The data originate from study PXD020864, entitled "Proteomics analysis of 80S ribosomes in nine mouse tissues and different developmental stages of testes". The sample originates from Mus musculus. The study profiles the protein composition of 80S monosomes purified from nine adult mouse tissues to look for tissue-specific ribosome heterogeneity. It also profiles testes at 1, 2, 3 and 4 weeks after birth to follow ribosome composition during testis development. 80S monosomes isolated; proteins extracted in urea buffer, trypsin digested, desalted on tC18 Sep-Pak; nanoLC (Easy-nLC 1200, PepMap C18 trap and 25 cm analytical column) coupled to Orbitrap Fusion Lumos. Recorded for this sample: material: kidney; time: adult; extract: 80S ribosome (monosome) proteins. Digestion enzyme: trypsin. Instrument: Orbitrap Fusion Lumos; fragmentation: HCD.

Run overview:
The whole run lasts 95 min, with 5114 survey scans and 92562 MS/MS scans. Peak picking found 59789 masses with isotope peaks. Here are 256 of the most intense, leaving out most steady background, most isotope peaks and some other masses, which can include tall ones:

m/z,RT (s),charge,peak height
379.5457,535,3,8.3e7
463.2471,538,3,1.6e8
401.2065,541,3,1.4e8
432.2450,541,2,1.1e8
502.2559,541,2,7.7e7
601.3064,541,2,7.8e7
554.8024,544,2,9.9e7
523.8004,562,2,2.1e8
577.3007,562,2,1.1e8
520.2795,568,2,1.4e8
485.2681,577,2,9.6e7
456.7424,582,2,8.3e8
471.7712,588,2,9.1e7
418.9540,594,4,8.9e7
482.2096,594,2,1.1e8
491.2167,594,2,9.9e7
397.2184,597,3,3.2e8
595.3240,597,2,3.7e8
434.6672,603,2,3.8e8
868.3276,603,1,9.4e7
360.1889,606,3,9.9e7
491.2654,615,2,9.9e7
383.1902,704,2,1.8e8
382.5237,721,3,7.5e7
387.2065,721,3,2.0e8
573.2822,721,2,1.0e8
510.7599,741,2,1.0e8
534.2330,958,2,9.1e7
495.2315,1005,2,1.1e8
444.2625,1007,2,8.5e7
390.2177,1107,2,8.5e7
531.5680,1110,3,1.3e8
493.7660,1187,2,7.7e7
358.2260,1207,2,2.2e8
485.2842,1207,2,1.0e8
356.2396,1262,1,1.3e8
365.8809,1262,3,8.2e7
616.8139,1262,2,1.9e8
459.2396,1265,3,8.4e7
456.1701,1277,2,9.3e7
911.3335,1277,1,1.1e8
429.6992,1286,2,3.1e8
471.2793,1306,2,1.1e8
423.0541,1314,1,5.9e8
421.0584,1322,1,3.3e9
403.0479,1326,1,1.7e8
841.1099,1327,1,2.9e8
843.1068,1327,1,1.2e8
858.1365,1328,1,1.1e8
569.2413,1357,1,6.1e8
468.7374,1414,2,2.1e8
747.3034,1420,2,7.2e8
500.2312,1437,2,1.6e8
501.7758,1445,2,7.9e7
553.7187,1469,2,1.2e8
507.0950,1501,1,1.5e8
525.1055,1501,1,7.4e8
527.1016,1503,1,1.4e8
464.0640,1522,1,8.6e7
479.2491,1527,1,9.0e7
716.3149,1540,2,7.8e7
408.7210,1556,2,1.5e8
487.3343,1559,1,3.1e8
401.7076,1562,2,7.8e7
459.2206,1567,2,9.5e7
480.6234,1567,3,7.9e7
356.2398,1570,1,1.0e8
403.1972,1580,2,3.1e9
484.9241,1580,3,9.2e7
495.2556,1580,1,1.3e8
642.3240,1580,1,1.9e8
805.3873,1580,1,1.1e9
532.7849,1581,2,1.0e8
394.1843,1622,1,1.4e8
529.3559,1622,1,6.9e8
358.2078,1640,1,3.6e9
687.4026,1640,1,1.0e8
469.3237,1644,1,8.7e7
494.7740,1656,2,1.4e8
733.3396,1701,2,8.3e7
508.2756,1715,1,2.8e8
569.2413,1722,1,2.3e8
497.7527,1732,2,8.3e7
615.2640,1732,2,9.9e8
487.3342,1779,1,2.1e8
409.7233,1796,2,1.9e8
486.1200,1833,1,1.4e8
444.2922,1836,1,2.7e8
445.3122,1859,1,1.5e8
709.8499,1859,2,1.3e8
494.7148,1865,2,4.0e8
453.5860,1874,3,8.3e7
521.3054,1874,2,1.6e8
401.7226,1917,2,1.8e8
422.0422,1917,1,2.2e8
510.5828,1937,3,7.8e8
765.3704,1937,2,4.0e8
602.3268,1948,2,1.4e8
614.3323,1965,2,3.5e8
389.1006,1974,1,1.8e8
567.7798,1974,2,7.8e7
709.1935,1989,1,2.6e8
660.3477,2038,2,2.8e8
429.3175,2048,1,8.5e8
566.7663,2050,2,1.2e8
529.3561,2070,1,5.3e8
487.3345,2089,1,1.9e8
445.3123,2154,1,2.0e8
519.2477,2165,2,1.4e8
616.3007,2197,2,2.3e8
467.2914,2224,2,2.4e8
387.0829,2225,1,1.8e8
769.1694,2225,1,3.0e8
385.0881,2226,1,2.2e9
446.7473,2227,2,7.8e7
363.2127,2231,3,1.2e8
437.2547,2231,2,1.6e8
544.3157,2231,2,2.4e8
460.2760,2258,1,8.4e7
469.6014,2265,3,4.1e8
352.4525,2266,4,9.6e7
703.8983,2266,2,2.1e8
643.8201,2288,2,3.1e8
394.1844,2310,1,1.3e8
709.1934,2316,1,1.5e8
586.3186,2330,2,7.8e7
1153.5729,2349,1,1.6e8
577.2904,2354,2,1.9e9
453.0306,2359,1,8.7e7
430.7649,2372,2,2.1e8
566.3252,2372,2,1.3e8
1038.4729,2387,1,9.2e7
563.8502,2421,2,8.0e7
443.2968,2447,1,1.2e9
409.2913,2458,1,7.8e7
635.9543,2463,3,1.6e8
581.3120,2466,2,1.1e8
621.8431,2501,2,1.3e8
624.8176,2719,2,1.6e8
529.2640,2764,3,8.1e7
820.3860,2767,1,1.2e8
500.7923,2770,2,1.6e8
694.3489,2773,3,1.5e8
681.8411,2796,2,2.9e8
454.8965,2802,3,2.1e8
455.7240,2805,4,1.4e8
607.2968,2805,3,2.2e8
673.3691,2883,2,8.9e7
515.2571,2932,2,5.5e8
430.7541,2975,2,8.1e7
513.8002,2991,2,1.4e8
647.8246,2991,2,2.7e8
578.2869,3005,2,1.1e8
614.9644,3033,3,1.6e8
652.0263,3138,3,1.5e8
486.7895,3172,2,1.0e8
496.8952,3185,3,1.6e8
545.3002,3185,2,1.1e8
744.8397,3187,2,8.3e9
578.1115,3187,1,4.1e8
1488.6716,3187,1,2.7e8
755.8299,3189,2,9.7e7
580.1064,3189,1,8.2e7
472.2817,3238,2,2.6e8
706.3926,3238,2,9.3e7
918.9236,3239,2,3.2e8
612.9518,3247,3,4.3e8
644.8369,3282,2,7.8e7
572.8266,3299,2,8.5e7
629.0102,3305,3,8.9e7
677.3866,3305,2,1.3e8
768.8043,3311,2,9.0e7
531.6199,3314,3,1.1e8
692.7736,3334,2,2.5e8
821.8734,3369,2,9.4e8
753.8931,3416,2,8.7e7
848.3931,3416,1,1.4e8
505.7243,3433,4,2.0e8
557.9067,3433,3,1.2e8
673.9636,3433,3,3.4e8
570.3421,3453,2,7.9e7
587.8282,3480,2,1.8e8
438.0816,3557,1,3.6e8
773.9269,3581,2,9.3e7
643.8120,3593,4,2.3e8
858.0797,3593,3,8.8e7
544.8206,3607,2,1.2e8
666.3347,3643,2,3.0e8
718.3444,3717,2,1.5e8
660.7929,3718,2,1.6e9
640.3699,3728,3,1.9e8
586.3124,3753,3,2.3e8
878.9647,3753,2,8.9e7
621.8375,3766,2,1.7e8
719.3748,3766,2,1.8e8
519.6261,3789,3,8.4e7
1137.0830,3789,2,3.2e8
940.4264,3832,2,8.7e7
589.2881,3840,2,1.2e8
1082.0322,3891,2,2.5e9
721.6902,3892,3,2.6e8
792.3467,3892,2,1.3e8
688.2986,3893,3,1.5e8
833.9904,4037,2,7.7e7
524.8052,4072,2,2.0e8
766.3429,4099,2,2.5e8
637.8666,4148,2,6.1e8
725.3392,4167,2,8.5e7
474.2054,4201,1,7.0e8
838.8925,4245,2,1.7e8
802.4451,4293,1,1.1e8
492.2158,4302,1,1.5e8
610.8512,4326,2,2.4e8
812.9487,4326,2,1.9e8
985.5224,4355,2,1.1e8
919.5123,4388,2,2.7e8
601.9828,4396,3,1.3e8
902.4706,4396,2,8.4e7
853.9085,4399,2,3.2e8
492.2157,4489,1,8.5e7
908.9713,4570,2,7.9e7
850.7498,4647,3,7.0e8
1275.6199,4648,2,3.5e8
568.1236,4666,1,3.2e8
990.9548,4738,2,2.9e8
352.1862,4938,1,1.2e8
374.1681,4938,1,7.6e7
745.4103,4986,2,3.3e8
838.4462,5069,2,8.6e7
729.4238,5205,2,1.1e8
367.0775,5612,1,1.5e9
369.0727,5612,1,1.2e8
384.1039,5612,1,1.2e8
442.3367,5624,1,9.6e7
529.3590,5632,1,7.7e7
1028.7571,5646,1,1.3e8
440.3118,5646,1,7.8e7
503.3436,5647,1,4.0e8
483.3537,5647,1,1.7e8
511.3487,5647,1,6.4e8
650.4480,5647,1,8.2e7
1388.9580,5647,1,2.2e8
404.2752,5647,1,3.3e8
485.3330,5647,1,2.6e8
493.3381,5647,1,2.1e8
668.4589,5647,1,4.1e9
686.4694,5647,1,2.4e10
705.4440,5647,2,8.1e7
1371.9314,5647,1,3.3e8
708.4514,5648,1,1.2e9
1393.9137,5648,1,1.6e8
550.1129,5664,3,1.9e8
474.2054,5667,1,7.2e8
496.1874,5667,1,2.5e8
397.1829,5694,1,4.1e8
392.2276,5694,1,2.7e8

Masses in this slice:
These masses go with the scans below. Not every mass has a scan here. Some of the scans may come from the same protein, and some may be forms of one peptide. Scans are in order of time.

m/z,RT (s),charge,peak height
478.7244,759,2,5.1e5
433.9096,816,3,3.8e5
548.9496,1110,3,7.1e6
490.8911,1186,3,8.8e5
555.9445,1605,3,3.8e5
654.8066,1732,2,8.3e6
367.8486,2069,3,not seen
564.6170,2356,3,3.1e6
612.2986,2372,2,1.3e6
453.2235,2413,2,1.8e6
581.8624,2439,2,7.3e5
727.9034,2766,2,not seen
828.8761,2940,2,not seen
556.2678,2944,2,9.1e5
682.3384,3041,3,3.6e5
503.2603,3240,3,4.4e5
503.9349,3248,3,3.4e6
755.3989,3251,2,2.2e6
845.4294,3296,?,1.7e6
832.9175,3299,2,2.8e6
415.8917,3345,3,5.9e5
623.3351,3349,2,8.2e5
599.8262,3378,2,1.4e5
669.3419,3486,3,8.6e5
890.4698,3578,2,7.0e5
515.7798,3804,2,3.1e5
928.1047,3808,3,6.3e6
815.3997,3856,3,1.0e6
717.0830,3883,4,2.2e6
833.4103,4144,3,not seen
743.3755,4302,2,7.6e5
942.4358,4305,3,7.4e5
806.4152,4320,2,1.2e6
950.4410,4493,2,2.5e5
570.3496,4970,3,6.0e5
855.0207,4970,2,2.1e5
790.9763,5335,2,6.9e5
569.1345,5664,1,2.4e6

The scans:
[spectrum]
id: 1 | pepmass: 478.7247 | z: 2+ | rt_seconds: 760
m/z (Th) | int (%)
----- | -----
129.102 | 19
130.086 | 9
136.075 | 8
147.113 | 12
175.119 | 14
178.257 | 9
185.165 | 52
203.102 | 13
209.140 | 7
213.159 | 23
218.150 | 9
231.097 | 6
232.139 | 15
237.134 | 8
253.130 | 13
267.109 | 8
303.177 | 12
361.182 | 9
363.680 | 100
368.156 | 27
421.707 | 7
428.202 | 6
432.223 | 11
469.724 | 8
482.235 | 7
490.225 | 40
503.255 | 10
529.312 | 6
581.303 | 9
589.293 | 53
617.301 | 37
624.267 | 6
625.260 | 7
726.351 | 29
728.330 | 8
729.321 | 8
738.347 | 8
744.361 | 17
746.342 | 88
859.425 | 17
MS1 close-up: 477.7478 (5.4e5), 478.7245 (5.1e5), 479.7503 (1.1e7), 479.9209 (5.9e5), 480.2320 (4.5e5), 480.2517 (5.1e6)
ID: TEHVEEGR, very strong
Protein: Flavin-containing monooxygenase 1 (Fmo1, P50285)
Assigned peaks: 175.12 y1 | 232.14 y2 | 361.18 y3 | 490.23 y4 | 589.29 y5 | 726.35 y6 | 363.68 y6++ | 428.20 y7++ | 231.10 b2 | 368.16 b3 | 203.10 a2 | 469.72 precursor-H2O++ | 209.14 internal HV-CO | 237.13 internal HV | 267.11 internal EH

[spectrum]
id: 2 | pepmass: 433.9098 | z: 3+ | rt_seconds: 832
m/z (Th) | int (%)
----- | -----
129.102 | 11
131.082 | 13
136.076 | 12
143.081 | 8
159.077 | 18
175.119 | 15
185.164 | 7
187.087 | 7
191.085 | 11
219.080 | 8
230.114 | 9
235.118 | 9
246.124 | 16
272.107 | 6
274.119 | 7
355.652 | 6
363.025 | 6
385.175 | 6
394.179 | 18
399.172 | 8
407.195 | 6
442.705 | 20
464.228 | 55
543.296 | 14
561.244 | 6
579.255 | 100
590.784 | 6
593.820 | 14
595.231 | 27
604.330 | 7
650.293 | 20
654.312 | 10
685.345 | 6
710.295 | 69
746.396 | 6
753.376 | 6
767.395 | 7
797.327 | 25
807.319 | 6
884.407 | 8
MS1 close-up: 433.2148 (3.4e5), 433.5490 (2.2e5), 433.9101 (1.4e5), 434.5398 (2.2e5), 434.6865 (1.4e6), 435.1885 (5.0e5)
ID: LTGPGKWEGARK, strong
Protein: Flavin-containing monooxygenase 1 (Fmo1, P50285)
Assigned peaks: 746.40 y6 | 543.30 y10++ | 593.82 y11++ | 129.10 y1-H2O
Likely interfering peptide: ASMDGTMR, charge 2, m/z 434.69; its peaks: 159.08 b2 | 175.12 y1 | 464.23 y4 | 579.26 y5 | 710.30 y6 | 797.33 y7

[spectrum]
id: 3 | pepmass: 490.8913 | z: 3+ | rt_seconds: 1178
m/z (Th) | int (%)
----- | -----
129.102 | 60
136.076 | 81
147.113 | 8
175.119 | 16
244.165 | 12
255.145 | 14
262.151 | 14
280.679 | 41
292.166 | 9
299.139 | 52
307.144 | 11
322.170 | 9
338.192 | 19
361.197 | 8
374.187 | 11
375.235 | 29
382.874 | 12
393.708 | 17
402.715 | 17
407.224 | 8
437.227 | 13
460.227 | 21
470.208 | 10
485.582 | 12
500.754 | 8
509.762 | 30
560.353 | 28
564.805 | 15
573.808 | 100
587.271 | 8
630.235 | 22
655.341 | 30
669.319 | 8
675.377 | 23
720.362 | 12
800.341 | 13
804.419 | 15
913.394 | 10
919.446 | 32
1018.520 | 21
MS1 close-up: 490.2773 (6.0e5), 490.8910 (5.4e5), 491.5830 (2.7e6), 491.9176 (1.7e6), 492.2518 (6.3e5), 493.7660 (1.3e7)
ID: NKHSGFGLC(cam)YC(cam)K, strong
Protein: Flavin-containing monooxygenase 1 (Fmo1, P50285)
Assigned peaks: 147.11 y1 | 307.14 y2 | 470.21 y3 | 630.24 y4 | 800.34 y6 | 129.10 y1-H2O | 136.08 Y immonium

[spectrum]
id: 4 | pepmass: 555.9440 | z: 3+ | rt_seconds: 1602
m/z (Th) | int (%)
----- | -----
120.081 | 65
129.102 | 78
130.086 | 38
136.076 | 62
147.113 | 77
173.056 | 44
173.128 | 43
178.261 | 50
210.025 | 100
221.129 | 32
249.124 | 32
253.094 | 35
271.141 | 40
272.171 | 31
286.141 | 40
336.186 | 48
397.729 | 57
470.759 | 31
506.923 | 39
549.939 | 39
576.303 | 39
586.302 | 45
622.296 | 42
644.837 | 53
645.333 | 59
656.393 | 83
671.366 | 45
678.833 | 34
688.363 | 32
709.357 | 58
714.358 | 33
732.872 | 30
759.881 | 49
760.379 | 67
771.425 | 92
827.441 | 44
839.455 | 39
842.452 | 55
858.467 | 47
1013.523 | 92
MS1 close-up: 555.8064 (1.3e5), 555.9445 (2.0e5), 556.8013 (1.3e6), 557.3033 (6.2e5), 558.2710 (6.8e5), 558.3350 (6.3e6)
ID: FTEHVEEGRASLYK, very strong
Protein: Flavin-containing monooxygenase 1 (Fmo1, P50285)
Assigned peaks: 147.11 y1 | 397.73 y7++ | 576.30 y10++ | 644.84 y11++ | 709.36 y12++ | 759.88 y13++ | 506.92 y13+++ | 249.12 b2 | 622.30 b11++ | 678.83 b12++ | 129.10 y1-H2O | 130.09 y1-NH3 | 221.13 a2 | 549.94 precursor-H2O+++ | 120.08 F immonium | 136.08 Y immonium | 645.33 y11++ M+1 | 760.38 y13++ M+1
Likely interfering peptide: VGNADGPLIEK, charge 2, m/z 556.80; its peaks: 271.14 b3 | 656.39 y6 | 771.43 y7 | 1013.52 y10

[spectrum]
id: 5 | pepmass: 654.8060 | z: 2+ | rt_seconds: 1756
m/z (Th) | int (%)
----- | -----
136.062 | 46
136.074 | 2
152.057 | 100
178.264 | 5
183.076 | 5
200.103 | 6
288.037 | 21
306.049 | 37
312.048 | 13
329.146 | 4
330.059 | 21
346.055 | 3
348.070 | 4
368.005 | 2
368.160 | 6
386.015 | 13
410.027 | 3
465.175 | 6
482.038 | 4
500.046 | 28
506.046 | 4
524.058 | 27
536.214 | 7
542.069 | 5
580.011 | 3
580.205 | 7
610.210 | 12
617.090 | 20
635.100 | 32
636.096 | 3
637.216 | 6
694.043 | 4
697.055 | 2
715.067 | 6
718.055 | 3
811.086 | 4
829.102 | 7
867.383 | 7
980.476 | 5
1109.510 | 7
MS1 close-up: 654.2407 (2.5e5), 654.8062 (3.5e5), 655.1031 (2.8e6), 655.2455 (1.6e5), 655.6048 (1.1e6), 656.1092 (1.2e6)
ID: AQEIDQTNDFK, strong
Protein: Isovaleryl-CoA dehydrogenase, mitochondrial (Ivd, Q9JHI5)
Assigned peaks: 867.38 y7 | 980.48 y8 | 1109.51 y9 | 200.10 b2 | 329.15 b3 | 183.08 b2-NH3

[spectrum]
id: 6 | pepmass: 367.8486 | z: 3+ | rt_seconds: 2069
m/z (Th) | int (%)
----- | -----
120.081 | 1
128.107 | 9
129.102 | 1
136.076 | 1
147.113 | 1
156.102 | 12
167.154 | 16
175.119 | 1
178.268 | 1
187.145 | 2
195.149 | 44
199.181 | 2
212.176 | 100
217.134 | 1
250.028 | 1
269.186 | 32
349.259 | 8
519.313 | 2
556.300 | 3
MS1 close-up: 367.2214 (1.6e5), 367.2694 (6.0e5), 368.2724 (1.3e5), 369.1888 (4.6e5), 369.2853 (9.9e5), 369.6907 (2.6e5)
ID: GQPFDPHFR with an M+1 precursor, very weak
Protein: unspecific monooxygenase (Cyp2j11, Q3UNV2), if the peptide is right
Assigned peaks: 175.12 y1 | 556.30 y4 | 120.08 F immonium

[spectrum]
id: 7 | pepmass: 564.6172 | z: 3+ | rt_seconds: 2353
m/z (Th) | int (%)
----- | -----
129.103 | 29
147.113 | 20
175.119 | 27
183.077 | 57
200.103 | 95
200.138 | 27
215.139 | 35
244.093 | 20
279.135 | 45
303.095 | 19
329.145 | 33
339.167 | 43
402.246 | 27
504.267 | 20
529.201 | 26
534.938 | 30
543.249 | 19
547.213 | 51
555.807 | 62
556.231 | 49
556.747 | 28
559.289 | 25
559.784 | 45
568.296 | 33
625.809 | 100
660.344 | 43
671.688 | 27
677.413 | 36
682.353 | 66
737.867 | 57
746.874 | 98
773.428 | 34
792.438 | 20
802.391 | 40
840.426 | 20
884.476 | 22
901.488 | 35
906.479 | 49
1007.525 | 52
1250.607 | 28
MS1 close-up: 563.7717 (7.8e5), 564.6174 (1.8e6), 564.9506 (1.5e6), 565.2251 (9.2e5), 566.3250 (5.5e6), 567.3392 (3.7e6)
Against scan 5, the neutral mass is about 383.23 Da heavier. The peaks in common include scan 5's b2 and b3. Moved by the same mass: scan 5's y7 to 1250.61 (y10 here).
ID: AQEIDQTNDFKNLR, very strong
Protein: Isovaleryl-CoA dehydrogenase, mitochondrial (Ivd, Q9JHI5)
Assigned peaks: 175.12 y1 | 402.25 y3 | 677.41 y5 | 792.44 y6 | 906.48 y7 | 1007.53 y8 | 504.27 y8++ | 568.30 y9++ | 1250.61 y10 | 625.81 y10++ | 682.35 y11++ | 746.87 y12++ | 200.10 b2 | 329.15 b3 | 559.29 y9-H2O++ | 559.78 y9-NH3++ | 737.87 y12-H2O++ | 802.39 y13-NH3++ | 183.08 b2-NH3 | 244.09 internal DQ

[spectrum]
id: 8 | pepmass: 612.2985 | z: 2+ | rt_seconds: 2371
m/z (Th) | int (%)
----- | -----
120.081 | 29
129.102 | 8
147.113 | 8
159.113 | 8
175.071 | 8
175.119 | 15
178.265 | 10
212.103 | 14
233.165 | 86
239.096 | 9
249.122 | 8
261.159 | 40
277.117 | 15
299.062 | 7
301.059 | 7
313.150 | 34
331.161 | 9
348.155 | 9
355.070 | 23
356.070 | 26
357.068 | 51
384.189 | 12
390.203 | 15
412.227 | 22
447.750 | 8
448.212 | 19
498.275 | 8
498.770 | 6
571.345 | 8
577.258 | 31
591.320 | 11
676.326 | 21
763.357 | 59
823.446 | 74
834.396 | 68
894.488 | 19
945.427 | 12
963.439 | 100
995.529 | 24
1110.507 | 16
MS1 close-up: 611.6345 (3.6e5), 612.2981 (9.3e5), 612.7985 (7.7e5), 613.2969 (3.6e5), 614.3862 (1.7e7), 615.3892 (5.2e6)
ID: LFEASVETGDR, very strong
Protein: Cytosol aminopeptidase (Lap3, Q9CPY7)
Assigned peaks: 175.12 y1 | 448.21 y4 | 577.26 y5 | 676.33 y6 | 763.36 y7 | 834.40 y8 | 963.44 y9 | 1110.51 y10 | 261.16 b2 | 390.20 b3 | 945.43 y9-H2O | 233.17 a2 | 249.12 internal FE-CO | 277.12 internal FE | 348.16 internal FEA | 120.08 F immonium

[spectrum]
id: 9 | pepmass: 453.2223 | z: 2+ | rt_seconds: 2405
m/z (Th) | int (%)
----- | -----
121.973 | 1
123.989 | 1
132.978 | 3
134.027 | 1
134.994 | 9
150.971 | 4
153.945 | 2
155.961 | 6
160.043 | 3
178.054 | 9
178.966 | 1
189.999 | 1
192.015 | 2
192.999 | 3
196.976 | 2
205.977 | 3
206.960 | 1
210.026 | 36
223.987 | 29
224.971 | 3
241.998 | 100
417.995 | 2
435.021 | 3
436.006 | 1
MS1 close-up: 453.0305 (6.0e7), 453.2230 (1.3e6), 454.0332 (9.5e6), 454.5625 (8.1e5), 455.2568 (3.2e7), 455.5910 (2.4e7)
ID: (ac)-MENQLTK, weak
Protein: Peroxisomal carnitine O-octanoyltransferase (Crot, Q9DC50), if the peptide is right
Assigned peaks: none made

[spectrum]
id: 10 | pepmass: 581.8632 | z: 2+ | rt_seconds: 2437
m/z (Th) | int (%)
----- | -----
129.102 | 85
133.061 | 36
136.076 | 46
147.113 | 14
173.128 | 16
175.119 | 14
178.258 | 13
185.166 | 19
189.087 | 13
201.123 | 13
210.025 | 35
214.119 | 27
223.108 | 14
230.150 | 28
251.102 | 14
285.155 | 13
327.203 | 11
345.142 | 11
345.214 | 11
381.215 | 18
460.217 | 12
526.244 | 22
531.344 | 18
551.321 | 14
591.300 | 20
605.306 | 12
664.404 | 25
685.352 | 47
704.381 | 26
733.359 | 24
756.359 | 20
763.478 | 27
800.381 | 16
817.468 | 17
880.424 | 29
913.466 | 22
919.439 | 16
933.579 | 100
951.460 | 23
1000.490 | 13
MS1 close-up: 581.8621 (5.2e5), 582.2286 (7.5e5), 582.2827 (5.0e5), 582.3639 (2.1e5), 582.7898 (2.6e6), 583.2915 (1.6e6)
ID: TKGLVLGIYAK, very strong
Protein: Cytosol aminopeptidase (Lap3, Q9CPY7)
Assigned peaks: 147.11 y1 | 381.22 y3 | 551.32 y5 | 664.40 y6 | 763.48 y7 | 933.58 y9 | 531.34 y10++ | 230.15 b2 | 129.10 y1-H2O | 201.12 y2-NH3 | 136.08 Y immonium

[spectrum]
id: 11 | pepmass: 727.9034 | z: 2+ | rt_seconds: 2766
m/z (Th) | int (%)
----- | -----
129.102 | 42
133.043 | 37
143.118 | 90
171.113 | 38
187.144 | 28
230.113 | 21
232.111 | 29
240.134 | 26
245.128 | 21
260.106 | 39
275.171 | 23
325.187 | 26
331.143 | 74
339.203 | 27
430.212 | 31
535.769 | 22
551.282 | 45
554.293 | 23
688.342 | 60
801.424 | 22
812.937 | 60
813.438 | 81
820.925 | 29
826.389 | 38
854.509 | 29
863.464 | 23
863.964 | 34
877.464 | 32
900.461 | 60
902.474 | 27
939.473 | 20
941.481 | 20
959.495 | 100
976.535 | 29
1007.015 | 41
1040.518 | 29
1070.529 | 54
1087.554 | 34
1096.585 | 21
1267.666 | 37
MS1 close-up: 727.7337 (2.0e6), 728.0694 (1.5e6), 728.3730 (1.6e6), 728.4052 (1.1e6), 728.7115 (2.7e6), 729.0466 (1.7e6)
ID: EMLNISGPPLKAGK, strong
Protein: Cytosol aminopeptidase (Lap3, Q9CPY7)
Assigned peaks: 275.17 y3 | 854.51 y9 | 688.34 b6 | 939.47 b9 | 129.10 y1-H2O

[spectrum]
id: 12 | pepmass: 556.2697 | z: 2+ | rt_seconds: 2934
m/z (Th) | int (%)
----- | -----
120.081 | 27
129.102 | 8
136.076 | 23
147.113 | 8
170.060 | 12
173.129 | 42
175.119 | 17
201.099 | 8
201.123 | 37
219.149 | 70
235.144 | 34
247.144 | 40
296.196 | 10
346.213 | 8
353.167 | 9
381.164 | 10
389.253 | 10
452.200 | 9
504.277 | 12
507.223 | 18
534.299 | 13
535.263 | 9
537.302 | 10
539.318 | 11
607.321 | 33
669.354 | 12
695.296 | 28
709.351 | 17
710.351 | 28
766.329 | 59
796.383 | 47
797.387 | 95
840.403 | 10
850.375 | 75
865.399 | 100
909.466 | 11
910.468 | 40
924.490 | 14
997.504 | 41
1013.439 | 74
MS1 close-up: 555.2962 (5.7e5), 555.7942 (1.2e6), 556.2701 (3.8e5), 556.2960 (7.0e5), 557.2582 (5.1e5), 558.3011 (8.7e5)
ID: FVVAC(cam)SSWR, very strong
Protein: Peroxisomal carnitine O-octanoyltransferase (Crot, Q9DC50)
Assigned peaks: 175.12 y1 | 535.26 y4 | 695.30 y5 | 766.33 y6 | 865.40 y7 | 247.14 b2 | 346.21 b3 | 219.15 a2 | 120.08 F immonium
Likely interfering peptide: LSISGDYNLK, charge 2, m/z 555.29; its peaks: 147.11 y1 | 201.12 b2 | 537.30 y4 | 709.35 y6 | 796.38 y7 | 909.47 y8

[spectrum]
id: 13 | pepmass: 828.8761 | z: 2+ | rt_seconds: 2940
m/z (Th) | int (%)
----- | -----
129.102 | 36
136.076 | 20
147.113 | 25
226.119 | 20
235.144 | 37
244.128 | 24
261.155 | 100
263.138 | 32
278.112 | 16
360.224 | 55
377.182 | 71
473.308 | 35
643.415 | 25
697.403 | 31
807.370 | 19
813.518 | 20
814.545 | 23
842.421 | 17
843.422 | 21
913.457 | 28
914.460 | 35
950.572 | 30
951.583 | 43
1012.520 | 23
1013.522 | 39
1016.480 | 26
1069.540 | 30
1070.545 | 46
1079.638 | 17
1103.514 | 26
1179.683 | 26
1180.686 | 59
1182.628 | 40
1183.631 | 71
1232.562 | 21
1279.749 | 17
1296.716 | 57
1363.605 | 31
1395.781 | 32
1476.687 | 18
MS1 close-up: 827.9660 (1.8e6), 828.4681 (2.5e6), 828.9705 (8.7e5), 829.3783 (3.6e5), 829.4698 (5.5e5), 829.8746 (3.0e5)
ID: (carb)-HLMESPANEMTPTR, very weak
Protein: Cytosol aminopeptidase (Lap3, Q9CPY7), if the peptide is right
Assigned peaks: 1016.48 y9 | 1103.51 y10 | 1232.56 y11 | 1363.61 y12 | 1476.69 y13

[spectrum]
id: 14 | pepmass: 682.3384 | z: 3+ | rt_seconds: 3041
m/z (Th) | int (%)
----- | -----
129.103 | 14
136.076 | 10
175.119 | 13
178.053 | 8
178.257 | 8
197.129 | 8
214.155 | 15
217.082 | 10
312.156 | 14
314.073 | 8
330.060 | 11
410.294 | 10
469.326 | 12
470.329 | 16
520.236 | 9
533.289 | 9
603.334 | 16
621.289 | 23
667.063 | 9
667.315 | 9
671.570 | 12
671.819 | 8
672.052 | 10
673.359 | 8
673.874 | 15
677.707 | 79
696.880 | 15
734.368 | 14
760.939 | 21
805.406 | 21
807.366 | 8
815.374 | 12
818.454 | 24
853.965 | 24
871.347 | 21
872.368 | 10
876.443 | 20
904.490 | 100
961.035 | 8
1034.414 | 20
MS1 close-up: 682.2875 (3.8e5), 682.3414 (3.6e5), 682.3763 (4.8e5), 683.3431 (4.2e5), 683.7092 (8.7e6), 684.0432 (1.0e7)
ID: KC(cam)SNEPVGPSIAALTSEER, strong
Protein: Peroxisomal carnitine O-octanoyltransferase (Crot, Q9DC50)
Assigned peaks: 175.12 y1 | 520.24 y4 | 621.29 y5 | 734.37 y6 | 805.41 y7 | 876.44 y8 | 815.37 b7

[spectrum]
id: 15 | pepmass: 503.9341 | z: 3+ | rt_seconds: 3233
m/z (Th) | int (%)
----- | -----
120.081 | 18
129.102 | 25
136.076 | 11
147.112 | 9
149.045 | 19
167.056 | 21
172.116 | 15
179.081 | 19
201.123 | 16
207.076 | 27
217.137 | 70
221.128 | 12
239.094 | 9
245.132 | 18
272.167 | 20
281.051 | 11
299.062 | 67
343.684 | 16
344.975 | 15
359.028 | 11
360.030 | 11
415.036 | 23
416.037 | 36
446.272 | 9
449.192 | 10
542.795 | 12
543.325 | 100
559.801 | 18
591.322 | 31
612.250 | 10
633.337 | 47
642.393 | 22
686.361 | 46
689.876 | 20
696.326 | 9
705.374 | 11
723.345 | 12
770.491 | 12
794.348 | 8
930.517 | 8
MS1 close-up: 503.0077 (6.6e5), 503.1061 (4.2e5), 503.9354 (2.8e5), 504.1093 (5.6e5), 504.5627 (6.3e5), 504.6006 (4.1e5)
ID: MLFSTC(cam)KVPGITR, very strong
Protein: Peroxisomal carnitine O-octanoyltransferase (Crot, Q9DC50)
Assigned peaks: 446.27 y4 | 543.33 y5 | 272.17 y5++ | 642.39 y6 | 770.49 y7 | 930.52 y8 | 559.80 y10++ | 633.34 y11++ | 689.88 y12++ | 245.13 b2 | 217.14 a2 | 120.08 F immonium

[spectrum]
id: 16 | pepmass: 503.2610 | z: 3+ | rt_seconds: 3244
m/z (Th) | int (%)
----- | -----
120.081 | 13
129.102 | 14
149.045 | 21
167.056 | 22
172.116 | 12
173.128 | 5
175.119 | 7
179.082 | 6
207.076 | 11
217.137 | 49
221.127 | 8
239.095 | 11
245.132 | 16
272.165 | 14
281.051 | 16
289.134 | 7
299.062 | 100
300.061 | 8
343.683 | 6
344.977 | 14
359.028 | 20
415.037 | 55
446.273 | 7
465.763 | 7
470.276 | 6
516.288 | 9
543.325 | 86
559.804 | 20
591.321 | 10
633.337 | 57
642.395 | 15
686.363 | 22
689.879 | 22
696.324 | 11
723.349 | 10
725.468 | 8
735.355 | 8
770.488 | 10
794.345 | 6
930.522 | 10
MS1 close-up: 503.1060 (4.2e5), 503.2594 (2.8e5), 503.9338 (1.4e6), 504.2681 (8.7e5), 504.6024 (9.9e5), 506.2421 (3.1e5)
ID: not identified

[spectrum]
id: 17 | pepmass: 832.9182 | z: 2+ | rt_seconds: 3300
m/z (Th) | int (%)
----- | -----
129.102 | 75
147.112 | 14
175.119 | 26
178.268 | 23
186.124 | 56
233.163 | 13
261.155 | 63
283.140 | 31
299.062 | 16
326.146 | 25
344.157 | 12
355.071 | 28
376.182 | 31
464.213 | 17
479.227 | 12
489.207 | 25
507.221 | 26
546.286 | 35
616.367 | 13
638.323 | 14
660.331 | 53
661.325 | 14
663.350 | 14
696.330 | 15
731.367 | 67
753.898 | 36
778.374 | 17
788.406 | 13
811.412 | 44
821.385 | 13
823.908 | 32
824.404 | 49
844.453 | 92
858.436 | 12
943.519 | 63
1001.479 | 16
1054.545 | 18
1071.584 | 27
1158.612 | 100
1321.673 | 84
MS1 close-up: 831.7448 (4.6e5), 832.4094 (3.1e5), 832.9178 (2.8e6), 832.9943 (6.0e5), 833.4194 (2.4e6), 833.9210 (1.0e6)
ID: LFEASVETGDRVWR, strong
Protein: Cytosol aminopeptidase (Lap3, Q9CPY7)
Assigned peaks: 175.12 y1 | 616.37 y4 | 788.41 y6 | 638.32 y11++ | 261.16 b2 | 1001.48 y8-NH3 | 233.16 a2 | 823.91 precursor-H2O++ | 824.40 precursor-NH3++

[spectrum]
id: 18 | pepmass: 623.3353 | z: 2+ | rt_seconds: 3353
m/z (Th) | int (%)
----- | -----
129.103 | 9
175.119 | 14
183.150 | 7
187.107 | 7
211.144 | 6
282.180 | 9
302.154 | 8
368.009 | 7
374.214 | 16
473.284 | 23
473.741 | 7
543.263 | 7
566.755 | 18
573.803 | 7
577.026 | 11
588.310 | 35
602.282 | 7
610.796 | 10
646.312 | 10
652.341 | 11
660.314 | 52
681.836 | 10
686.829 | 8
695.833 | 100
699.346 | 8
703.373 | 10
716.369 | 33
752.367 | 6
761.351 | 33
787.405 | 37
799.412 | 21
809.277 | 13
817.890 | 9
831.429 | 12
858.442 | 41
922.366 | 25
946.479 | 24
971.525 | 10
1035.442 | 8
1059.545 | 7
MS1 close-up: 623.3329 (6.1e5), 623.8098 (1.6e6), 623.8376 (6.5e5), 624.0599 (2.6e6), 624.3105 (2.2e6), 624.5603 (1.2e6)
ID: VSIFFDYAKR, very strong
Protein: V-type proton ATPase subunit H (Atp6v1h, Q8BVE3)
Assigned peaks: 175.12 y1 | 652.34 y5 | 799.41 y6 | 946.48 y7 | 473.74 y7++ | 573.80 y9++ | 187.11 b2 | 282.18 b3-H2O

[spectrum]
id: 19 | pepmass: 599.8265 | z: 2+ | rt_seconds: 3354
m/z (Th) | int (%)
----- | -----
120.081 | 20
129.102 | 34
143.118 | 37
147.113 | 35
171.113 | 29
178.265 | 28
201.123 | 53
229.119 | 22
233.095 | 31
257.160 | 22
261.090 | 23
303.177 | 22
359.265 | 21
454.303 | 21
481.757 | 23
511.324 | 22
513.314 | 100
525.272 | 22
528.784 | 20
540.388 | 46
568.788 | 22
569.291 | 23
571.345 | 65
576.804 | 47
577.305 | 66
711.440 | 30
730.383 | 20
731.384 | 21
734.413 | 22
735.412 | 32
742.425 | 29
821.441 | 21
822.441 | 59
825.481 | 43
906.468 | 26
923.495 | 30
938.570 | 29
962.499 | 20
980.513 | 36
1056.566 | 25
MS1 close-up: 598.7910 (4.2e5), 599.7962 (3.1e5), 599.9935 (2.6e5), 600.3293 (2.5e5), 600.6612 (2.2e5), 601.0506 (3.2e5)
ID: EMLNISGPPLK, very strong
Protein: Cytosol aminopeptidase (Lap3, Q9CPY7)
Assigned peaks: 147.11 y1 | 454.30 y4 | 511.32 y5 | 711.44 y7 | 825.48 y8 | 938.57 y9 | 261.09 b2 | 129.10 y1-H2O | 233.10 a2

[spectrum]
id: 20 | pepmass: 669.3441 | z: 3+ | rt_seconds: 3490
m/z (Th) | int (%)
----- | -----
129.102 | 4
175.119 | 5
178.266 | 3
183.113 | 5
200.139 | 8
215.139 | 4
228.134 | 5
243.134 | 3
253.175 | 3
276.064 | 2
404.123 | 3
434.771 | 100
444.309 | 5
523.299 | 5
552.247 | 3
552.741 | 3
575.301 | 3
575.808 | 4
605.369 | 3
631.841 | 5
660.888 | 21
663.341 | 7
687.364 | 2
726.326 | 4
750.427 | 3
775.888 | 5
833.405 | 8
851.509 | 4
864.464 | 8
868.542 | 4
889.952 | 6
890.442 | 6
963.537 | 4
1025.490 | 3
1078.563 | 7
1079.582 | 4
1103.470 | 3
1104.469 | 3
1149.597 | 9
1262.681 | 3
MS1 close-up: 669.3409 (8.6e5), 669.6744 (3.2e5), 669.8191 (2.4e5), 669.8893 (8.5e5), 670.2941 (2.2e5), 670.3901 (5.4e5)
ID: QVIDC(cam)QLADVNNLGKYR, very strong
Protein: Cytosol aminopeptidase (Lap3, Q9CPY7)
Assigned peaks: 175.12 y1 | 523.30 y4 | 750.43 y6 | 864.46 y7 | 963.54 y8 | 1078.56 y9 | 1149.60 y10 | 575.30 y10++ | 1262.68 y11 | 631.84 y11++ | 775.89 y13++ | 833.41 y14++ | 889.95 y15++ | 228.13 b2 | 687.36 y12-NH3++ | 726.33 b6-H2O | 200.14 a2 | 663.34 precursor-H2O+++ | 404.12 internal DC(cam)Q | 575.81 y10++ M+1

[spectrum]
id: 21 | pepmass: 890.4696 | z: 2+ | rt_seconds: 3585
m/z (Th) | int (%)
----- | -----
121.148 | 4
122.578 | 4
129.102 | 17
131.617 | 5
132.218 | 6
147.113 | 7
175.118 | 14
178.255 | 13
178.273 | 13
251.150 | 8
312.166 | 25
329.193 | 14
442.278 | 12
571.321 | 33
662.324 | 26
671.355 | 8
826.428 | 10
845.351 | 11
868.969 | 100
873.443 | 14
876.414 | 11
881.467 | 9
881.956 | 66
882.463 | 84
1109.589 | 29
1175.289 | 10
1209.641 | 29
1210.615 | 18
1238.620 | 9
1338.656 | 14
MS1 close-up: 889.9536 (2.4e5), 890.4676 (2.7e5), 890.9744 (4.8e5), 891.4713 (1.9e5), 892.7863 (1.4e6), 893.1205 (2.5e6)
ID: (carb)-TQLREPVLNDELPGR, weak
Protein: Flavin-containing monooxygenase 1 (Fmo1, P50285), if the peptide is right
Assigned peaks: 175.12 y1 | 329.19 y3 | 442.28 y4 | 571.32 y5 | 1109.59 y10 | 1238.62 y11 | 671.36 b5 | 1209.64 b10 | 1338.66 b11 | 312.17 y3-NH3 | 881.47 precursor-H2O++ | 881.96 precursor-NH3++ | 882.46 precursor-NH3++ M+1

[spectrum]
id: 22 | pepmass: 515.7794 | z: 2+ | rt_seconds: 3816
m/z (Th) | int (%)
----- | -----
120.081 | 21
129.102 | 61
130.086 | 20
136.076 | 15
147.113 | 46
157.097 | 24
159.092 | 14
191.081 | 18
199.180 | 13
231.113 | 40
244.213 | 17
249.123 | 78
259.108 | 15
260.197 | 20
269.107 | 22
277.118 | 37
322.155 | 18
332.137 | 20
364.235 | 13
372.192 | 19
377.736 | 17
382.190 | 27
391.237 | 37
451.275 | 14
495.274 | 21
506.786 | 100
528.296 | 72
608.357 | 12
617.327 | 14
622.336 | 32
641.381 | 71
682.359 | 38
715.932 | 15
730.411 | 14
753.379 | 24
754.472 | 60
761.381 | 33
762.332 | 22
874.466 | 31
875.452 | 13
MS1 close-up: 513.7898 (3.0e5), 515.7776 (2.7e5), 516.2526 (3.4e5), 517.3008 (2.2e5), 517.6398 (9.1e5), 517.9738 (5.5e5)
ID: (carb)-ILNDVSQAK, weak
Protein: Peroxisomal carnitine O-octanoyltransferase (Crot, Q9DC50), if the peptide is right
Assigned peaks: 147.11 y1 | 761.38 y7 | 874.47 y8 | 157.10 b1 | 130.09 y1-NH3 | 372.19 y7-H2O++ | 129.10 a1

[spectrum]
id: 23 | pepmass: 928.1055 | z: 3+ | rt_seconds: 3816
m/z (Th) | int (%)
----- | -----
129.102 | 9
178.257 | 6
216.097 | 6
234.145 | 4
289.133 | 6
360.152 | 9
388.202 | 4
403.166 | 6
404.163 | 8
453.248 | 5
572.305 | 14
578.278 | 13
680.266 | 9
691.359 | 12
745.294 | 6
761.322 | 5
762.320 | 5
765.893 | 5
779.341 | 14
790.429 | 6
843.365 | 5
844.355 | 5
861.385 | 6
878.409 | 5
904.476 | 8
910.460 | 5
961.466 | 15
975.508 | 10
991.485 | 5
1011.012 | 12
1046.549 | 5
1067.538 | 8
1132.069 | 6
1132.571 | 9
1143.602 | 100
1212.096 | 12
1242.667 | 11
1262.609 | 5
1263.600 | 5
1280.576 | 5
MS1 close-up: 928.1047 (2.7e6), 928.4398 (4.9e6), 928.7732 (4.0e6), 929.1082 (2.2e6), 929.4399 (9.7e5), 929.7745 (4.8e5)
ID: GSNTC(cam)ELVFEDC(cam)KVPAANVLSQESK, very strong
Protein: Isovaleryl-CoA dehydrogenase, mitochondrial (Ivd, Q9JHI5)
Assigned peaks: 234.15 y2 | 578.28 y5 | 691.36 y6 | 790.43 y7 | 904.48 y8 | 975.51 y9 | 1046.55 y10 | 1143.60 y11 | 572.31 y11++ | 1242.67 y12 | 765.89 y14++ | 961.47 y17++ | 1011.01 y18++ | 1067.54 y19++ | 1132.07 y20++ | 1212.10 y21++ | 1262.61 y22++ | 360.15 b4 | 762.32 b7 | 861.39 b8 | 129.10 y1-H2O | 745.29 b7-NH3 | 843.37 b8-H2O | 844.36 b8-NH3 | 216.10 internal NT | 289.13 internal C(cam)K | 388.20 internal C(cam)KV | 403.17 internal C(cam)EL | 404.16 internal DC(cam)K | 453.25 internal PAANV | 1132.57 y20++ M+1

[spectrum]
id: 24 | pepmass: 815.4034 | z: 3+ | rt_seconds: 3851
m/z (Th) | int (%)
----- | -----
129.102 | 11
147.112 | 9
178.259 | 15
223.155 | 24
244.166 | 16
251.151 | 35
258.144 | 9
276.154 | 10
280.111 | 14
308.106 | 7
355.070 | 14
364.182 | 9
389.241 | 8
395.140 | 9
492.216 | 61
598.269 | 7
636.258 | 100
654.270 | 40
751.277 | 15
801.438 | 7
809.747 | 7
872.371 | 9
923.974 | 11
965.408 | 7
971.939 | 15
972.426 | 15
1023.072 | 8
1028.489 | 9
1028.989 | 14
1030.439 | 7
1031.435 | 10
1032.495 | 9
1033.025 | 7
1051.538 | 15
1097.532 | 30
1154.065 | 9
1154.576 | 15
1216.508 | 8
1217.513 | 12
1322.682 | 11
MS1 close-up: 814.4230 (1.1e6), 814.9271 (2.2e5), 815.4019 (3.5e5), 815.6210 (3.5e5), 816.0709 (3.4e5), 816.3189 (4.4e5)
ID: HLMESPANEMTPTRFAEIIEK, strong
Protein: Cytosol aminopeptidase (Lap3, Q9CPY7)
Assigned peaks: 147.11 y1 | 276.15 y2 | 389.24 y3 | 923.97 y16++ | 1097.53 y19++ | 1154.07 y20++ | 251.15 b2 | 598.27 b5 | 971.94 b17++ | 1028.49 b18++ | 129.10 y1-H2O | 258.14 y2-H2O | 364.18 b3-H2O | 223.16 a2 | 1028.99 b18++ M+1 | 1154.58 y20++ M+1

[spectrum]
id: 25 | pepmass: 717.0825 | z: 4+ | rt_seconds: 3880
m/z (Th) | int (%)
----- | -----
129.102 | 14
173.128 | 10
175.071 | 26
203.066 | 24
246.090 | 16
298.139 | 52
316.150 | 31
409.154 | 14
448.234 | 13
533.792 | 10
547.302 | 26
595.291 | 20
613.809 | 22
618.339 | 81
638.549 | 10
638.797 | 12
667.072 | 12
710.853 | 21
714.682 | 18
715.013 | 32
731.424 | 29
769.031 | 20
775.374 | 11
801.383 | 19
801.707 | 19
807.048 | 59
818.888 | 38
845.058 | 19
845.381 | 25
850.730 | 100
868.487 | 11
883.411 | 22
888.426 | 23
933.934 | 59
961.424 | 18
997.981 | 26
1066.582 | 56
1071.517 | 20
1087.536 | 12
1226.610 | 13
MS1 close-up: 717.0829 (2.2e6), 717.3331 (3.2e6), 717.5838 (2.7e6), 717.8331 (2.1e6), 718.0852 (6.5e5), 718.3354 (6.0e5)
ID: DSIMNYFKTESEGHC(cam)PTHIAVLC(cam)R, very strong
Protein: Peroxisomal carnitine O-octanoyltransferase (Crot, Q9DC50)
Assigned peaks: 448.23 y3 | 547.30 y4 | 618.34 y5 | 731.42 y6 | 868.49 y7 | 1066.58 y9 | 533.79 y9++ | 1226.61 y10 | 613.81 y10++ | 710.85 y12++ | 775.37 y13++ | 818.89 y14++ | 883.41 y15++ | 933.93 y16++ | 997.98 y17++ | 1071.52 y18++ | 714.68 y18+++ | 769.03 y19+++ | 807.05 y20+++ | 850.73 y21+++ | 888.43 y22+++ | 203.07 b2 | 316.15 b3 | 298.14 b3-H2O | 175.07 a2 | 246.09 internal MN | 409.15 internal MNY | 715.01 y18+++ M+1

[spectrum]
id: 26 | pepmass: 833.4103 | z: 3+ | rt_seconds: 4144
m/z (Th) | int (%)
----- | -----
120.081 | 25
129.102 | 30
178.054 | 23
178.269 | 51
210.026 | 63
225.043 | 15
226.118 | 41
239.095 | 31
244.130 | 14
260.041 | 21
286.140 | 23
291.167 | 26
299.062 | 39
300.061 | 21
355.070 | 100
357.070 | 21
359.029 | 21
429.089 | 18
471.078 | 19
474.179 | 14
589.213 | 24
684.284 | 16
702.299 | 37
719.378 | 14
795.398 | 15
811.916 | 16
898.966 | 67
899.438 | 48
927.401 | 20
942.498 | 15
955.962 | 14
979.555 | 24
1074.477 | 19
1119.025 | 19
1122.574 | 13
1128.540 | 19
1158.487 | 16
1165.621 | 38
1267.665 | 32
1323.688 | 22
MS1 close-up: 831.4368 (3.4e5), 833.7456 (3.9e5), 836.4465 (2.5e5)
ID: DKDDDLPQFTSAGESFNKLVSGK, strong
Protein: Cytosol aminopeptidase (Lap3, Q9CPY7)
Assigned peaks: 291.17 y3 | 979.56 y9 | 1165.62 y11 | 1323.69 y13 | 898.97 y17++ | 244.13 b2 | 474.18 b4 | 589.21 b5 | 702.30 b6 | 927.40 b8 | 1074.48 b9 | 129.10 y1-H2O | 1119.03 y21-H2O++ | 226.12 b2-H2O | 684.28 b6-H2O | 1158.49 b10-NH3 | 120.08 F immonium

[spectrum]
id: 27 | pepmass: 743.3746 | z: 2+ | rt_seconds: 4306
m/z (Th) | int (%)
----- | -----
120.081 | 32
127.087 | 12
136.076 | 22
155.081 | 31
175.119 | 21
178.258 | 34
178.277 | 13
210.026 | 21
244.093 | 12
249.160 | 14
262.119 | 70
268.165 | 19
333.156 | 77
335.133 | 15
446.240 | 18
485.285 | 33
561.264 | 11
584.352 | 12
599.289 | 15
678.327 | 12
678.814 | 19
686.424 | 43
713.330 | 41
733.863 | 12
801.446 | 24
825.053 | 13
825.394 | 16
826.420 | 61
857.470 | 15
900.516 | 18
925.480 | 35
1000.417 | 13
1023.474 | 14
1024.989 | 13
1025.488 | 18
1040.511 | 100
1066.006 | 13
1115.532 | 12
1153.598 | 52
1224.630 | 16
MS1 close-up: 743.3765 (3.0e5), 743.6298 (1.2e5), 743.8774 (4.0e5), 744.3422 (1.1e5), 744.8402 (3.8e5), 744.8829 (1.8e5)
ID: (carb)-AFALDVINSAHER, strong
Protein: Inorganic pyrophosphatase 2, mitochondrial (Ppa2, Q91VM9)
Assigned peaks: 175.12 y1 | 599.29 y5 | 713.33 y6 | 826.42 y7 | 925.48 y8 | 1040.51 y9 | 1153.60 y10 | 1224.63 y11 | 262.12 b2 | 333.16 b3 | 446.24 b4 | 561.26 b5 | 1023.47 y9-NH3 | 120.08 F immonium

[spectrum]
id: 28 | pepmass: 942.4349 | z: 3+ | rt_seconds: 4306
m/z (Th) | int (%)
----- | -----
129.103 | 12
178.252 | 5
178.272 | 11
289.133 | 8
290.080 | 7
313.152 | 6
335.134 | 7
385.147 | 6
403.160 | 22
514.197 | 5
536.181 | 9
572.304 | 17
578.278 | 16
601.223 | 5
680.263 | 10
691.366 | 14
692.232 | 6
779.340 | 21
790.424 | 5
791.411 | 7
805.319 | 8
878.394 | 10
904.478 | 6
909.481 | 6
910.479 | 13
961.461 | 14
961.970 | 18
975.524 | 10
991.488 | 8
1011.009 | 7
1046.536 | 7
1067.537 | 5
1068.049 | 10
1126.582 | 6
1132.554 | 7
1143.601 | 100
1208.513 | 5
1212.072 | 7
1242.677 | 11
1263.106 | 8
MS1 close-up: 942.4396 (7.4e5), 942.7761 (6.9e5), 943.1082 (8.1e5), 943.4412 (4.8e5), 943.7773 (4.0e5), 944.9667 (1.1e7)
Against scan 23, the neutral mass is about 42.99 Da heavier. Shared peaks include scan 23's y10, y11, y11++, y12, y17++, y18++, y19++ and y21++. Moved by the same mass: that scan's b7 to 805.32.
ID: (carb)-GSNTC(cam)ELVFEDC(cam)KVPAANVLSQESK, strong
Protein: Isovaleryl-CoA dehydrogenase, mitochondrial (Ivd, Q9JHI5)
Assigned peaks: 578.28 y5 | 691.37 y6 | 790.42 y7 | 904.48 y8 | 975.52 y9 | 1046.54 y10 | 1143.60 y11 | 572.30 y11++ | 1242.68 y12 | 961.46 y17++ | 1011.01 y18++ | 1067.54 y19++ | 1212.07 y21++ | 403.16 b4 | 692.23 b6 | 805.32 b7 | 129.10 y1-H2O | 1126.58 y11-NH3 | 385.15 b4-H2O | 289.13 internal C(cam)K | 290.08 internal C(cam)E | 961.97 y17++ M+1

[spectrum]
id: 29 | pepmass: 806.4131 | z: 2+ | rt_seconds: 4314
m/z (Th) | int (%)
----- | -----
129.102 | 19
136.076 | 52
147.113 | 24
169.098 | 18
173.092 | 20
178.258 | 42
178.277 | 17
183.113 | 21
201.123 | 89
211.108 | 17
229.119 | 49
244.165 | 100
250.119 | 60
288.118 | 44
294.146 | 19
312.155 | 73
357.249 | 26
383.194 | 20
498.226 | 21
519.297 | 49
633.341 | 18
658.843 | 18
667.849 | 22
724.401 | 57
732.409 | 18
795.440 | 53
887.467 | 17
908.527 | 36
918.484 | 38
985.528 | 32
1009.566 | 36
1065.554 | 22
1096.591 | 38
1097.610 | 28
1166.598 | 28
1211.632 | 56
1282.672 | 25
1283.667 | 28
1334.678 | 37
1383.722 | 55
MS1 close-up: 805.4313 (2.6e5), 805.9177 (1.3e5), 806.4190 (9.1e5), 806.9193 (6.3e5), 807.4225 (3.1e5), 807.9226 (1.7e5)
ID: EVTADSTLAGFYLPK, very strong
Protein: unspecific monooxygenase (Cyp2j11, Q3UNV2)
Assigned peaks: 147.11 y1 | 244.17 y2 | 357.25 y3 | 724.40 y6 | 795.44 y7 | 908.53 y8 | 1009.57 y9 | 1096.59 y10 | 1211.63 y11 | 1282.67 y12 | 1383.72 y13 | 229.12 b2 | 129.10 y1-H2O | 211.11 b2-H2O | 312.16 b3-H2O | 383.19 b4-H2O | 498.23 b5-H2O | 201.12 a2 | 173.09 internal TA | 288.12 internal TAD | 136.08 Y immonium | 1283.67 y12 M+1

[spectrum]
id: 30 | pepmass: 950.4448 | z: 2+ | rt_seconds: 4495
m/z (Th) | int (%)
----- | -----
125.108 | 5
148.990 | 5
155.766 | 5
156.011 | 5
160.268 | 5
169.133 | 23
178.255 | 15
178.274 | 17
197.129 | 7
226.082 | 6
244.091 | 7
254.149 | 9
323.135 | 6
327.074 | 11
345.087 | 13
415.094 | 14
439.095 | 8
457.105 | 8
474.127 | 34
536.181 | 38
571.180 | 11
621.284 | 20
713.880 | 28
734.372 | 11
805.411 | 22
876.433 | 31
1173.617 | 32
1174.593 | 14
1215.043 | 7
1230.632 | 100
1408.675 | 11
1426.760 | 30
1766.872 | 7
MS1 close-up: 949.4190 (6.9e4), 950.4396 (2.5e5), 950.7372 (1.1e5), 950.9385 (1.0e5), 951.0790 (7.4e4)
Compared with scan 14, the neutral mass is about 145.12 Da lighter. Shared peaks include that scan's y5, y6, y7 and y8.
ID: C(cam)SN(-nh3)EPVGPSIAALTSEER, moderate
Protein: Peroxisomal carnitine O-octanoyltransferase (Crot, Q9DC50), if the peptide is right
Assigned peaks: 621.28 y5 | 734.37 y6 | 805.41 y7 | 876.43 y8 | 1173.62 y11 | 1230.63 y12 | 1426.76 y14 | 713.88 y14++ | 345.09 b3 | 474.13 b4 | 571.18 b5 | 327.07 b3-H2O | 457.11 b4-NH3 | 169.13 internal PV-CO | 197.13 internal PV | 254.15 internal PVG

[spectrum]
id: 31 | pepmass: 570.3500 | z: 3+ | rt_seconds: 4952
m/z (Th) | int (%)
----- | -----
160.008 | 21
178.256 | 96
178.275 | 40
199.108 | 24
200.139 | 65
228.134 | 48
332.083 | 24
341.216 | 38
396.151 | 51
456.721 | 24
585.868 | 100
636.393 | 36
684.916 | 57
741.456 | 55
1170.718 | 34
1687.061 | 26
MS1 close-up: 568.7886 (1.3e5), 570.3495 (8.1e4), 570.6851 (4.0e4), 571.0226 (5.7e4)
ID: NLLPTPIVSWLISKK, strong
Protein: Flavin-containing monooxygenase 1 (Fmo1, P50285)
Assigned peaks: 1170.72 y10 | 585.87 y10++ | 636.39 y11++ | 684.92 y12++ | 741.46 y13++ | 228.13 b2 | 341.22 b3 | 200.14 a2 | 199.11 internal PT

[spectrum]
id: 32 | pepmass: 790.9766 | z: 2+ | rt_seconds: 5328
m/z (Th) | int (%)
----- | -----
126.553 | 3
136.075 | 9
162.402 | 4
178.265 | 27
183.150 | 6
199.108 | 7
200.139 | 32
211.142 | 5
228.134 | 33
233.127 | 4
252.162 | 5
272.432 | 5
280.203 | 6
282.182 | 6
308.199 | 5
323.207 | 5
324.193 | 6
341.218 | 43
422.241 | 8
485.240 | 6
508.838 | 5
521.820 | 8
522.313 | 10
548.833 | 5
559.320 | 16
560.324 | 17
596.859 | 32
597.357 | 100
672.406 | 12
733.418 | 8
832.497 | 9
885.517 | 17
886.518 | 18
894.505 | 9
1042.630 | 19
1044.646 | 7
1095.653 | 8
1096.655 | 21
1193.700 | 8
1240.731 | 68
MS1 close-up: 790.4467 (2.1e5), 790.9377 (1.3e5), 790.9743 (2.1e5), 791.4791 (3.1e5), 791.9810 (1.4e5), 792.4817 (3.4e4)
Relative to scan 31, this peptide measures about 128.09 Da lighter. The peaks in common include scan 31's b2 and b3. Shifted by that mass, divided by the ion's charge: that scan's y10 to 1042.63 (y9 here), y10++ to 521.82 (y9++ here).
ID: NLLPTPIVSWLISK, moderate
Protein: Flavin-containing monooxygenase 1 (Fmo1, P50285), if the peptide is right
Assigned peaks: 733.42 y6 | 832.50 y7 | 1042.63 y9 | 521.82 y9++ | 1240.73 y11 | 228.13 b2 | 341.22 b3 | 323.21 b3-H2O | 324.19 b3-NH3 | 200.14 a2

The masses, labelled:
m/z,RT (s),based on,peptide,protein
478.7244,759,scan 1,TEHVEEGR,Fmo1
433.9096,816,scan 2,LTGPGKWEGARK,Fmo1
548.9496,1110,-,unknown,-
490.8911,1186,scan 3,NKHSGFGLC(cam)YC(cam)K,Fmo1
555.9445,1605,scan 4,FTEHVEEGRASLYK,Fmo1
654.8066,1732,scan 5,AQEIDQTNDFK,Ivd
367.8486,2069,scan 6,GQPFDPHFR with an M+1 precursor (only a guess),"Cyp2j11, if the peptide is right"
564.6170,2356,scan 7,AQEIDQTNDFKNLR,Ivd
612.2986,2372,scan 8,LFEASVETGDR,Lap3
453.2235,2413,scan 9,(ac)-MENQLTK (uncertain),"Crot, if the peptide is right"
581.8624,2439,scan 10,TKGLVLGIYAK,Lap3
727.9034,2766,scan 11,EMLNISGPPLKAGK,Lap3
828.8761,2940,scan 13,(carb)-HLMESPANEMTPTR (only a guess),"Lap3, if the peptide is right"
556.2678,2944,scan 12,FVVAC(cam)SSWR,Crot
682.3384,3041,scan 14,KC(cam)SNEPVGPSIAALTSEER,Crot
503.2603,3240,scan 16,unknown,-
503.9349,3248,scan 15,MLFSTC(cam)KVPGITR,Crot
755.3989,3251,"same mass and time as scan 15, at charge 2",MLFSTC(cam)KVPGITR,Crot
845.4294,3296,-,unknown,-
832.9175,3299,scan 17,LFEASVETGDRVWR,Lap3
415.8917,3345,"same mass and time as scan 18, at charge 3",VSIFFDYAKR,Atp6v1h
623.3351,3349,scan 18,VSIFFDYAKR,Atp6v1h
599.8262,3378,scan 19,EMLNISGPPLK,Lap3
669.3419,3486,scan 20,QVIDC(cam)QLADVNNLGKYR,Lap3
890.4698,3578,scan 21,(carb)-TQLREPVLNDELPGR (only a guess),"Fmo1, if the peptide is right"
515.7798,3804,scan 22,(carb)-ILNDVSQAK (only a guess),"Crot, if the peptide is right"
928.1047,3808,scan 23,GSNTC(cam)ELVFEDC(cam)KVPAANVLSQESK,Ivd
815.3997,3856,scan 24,HLMESPANEMTPTRFAEIIEK,Lap3
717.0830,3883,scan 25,DSIMNYFKTESEGHC(cam)PTHIAVLC(cam)R,Crot
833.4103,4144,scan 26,DKDDDLPQFTSAGESFNKLVSGK,Lap3
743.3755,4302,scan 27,(carb)-AFALDVINSAHER,Ppa2
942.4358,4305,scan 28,(carb)-GSNTC(cam)ELVFEDC(cam)KVPAANVLSQESK,Ivd
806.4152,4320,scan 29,EVTADSTLAGFYLPK,Cyp2j11
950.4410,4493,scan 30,C(cam)SN(-nh3)EPVGPSIAALTSEER (uncertain),"Crot, if the peptide is right"
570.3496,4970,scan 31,NLLPTPIVSWLISKK,Fmo1
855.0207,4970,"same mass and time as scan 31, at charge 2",NLLPTPIVSWLISKK,Fmo1
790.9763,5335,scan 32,NLLPTPIVSWLISK (uncertain),"Fmo1, if the peptide is right"
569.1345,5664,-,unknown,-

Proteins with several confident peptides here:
- Scans 1, 2, 3, 4 and 31: 5 peptides of Flavin-containing monooxygenase 1 (Fmo1, P50285). These scans cover residues 43-56, 245-259, 415-426 and 475-486 of its 532 residues. Scans 21 and 32 may belong here too.
- Scans 5, 7, 23 and 28: 3 peptides of Isovaleryl-CoA dehydrogenase, mitochondrial (Ivd, Q9JHI5). These scans cover residues 66-79 and 248-272 of its 424 residues.
- Scans 8, 10, 11, 17, 19, 20, 24 and 26: 8 peptides of Cytosol aminopeptidase (Lap3, Q9CPY7). These scans cover residues 33-66, 69-82, 201-221, 418-431 and 441-457 of its 519 residues. Scan 13 may belong here too.
- Scans 12, 14, 15 and 25: 4 peptides of Peroxisomal carnitine O-octanoyltransferase (Crot, Q9DC50). These scans cover residues 161-197, 227-245 and 574-582 of its 612 residues. Scans 9, 22 and 30 may belong here too.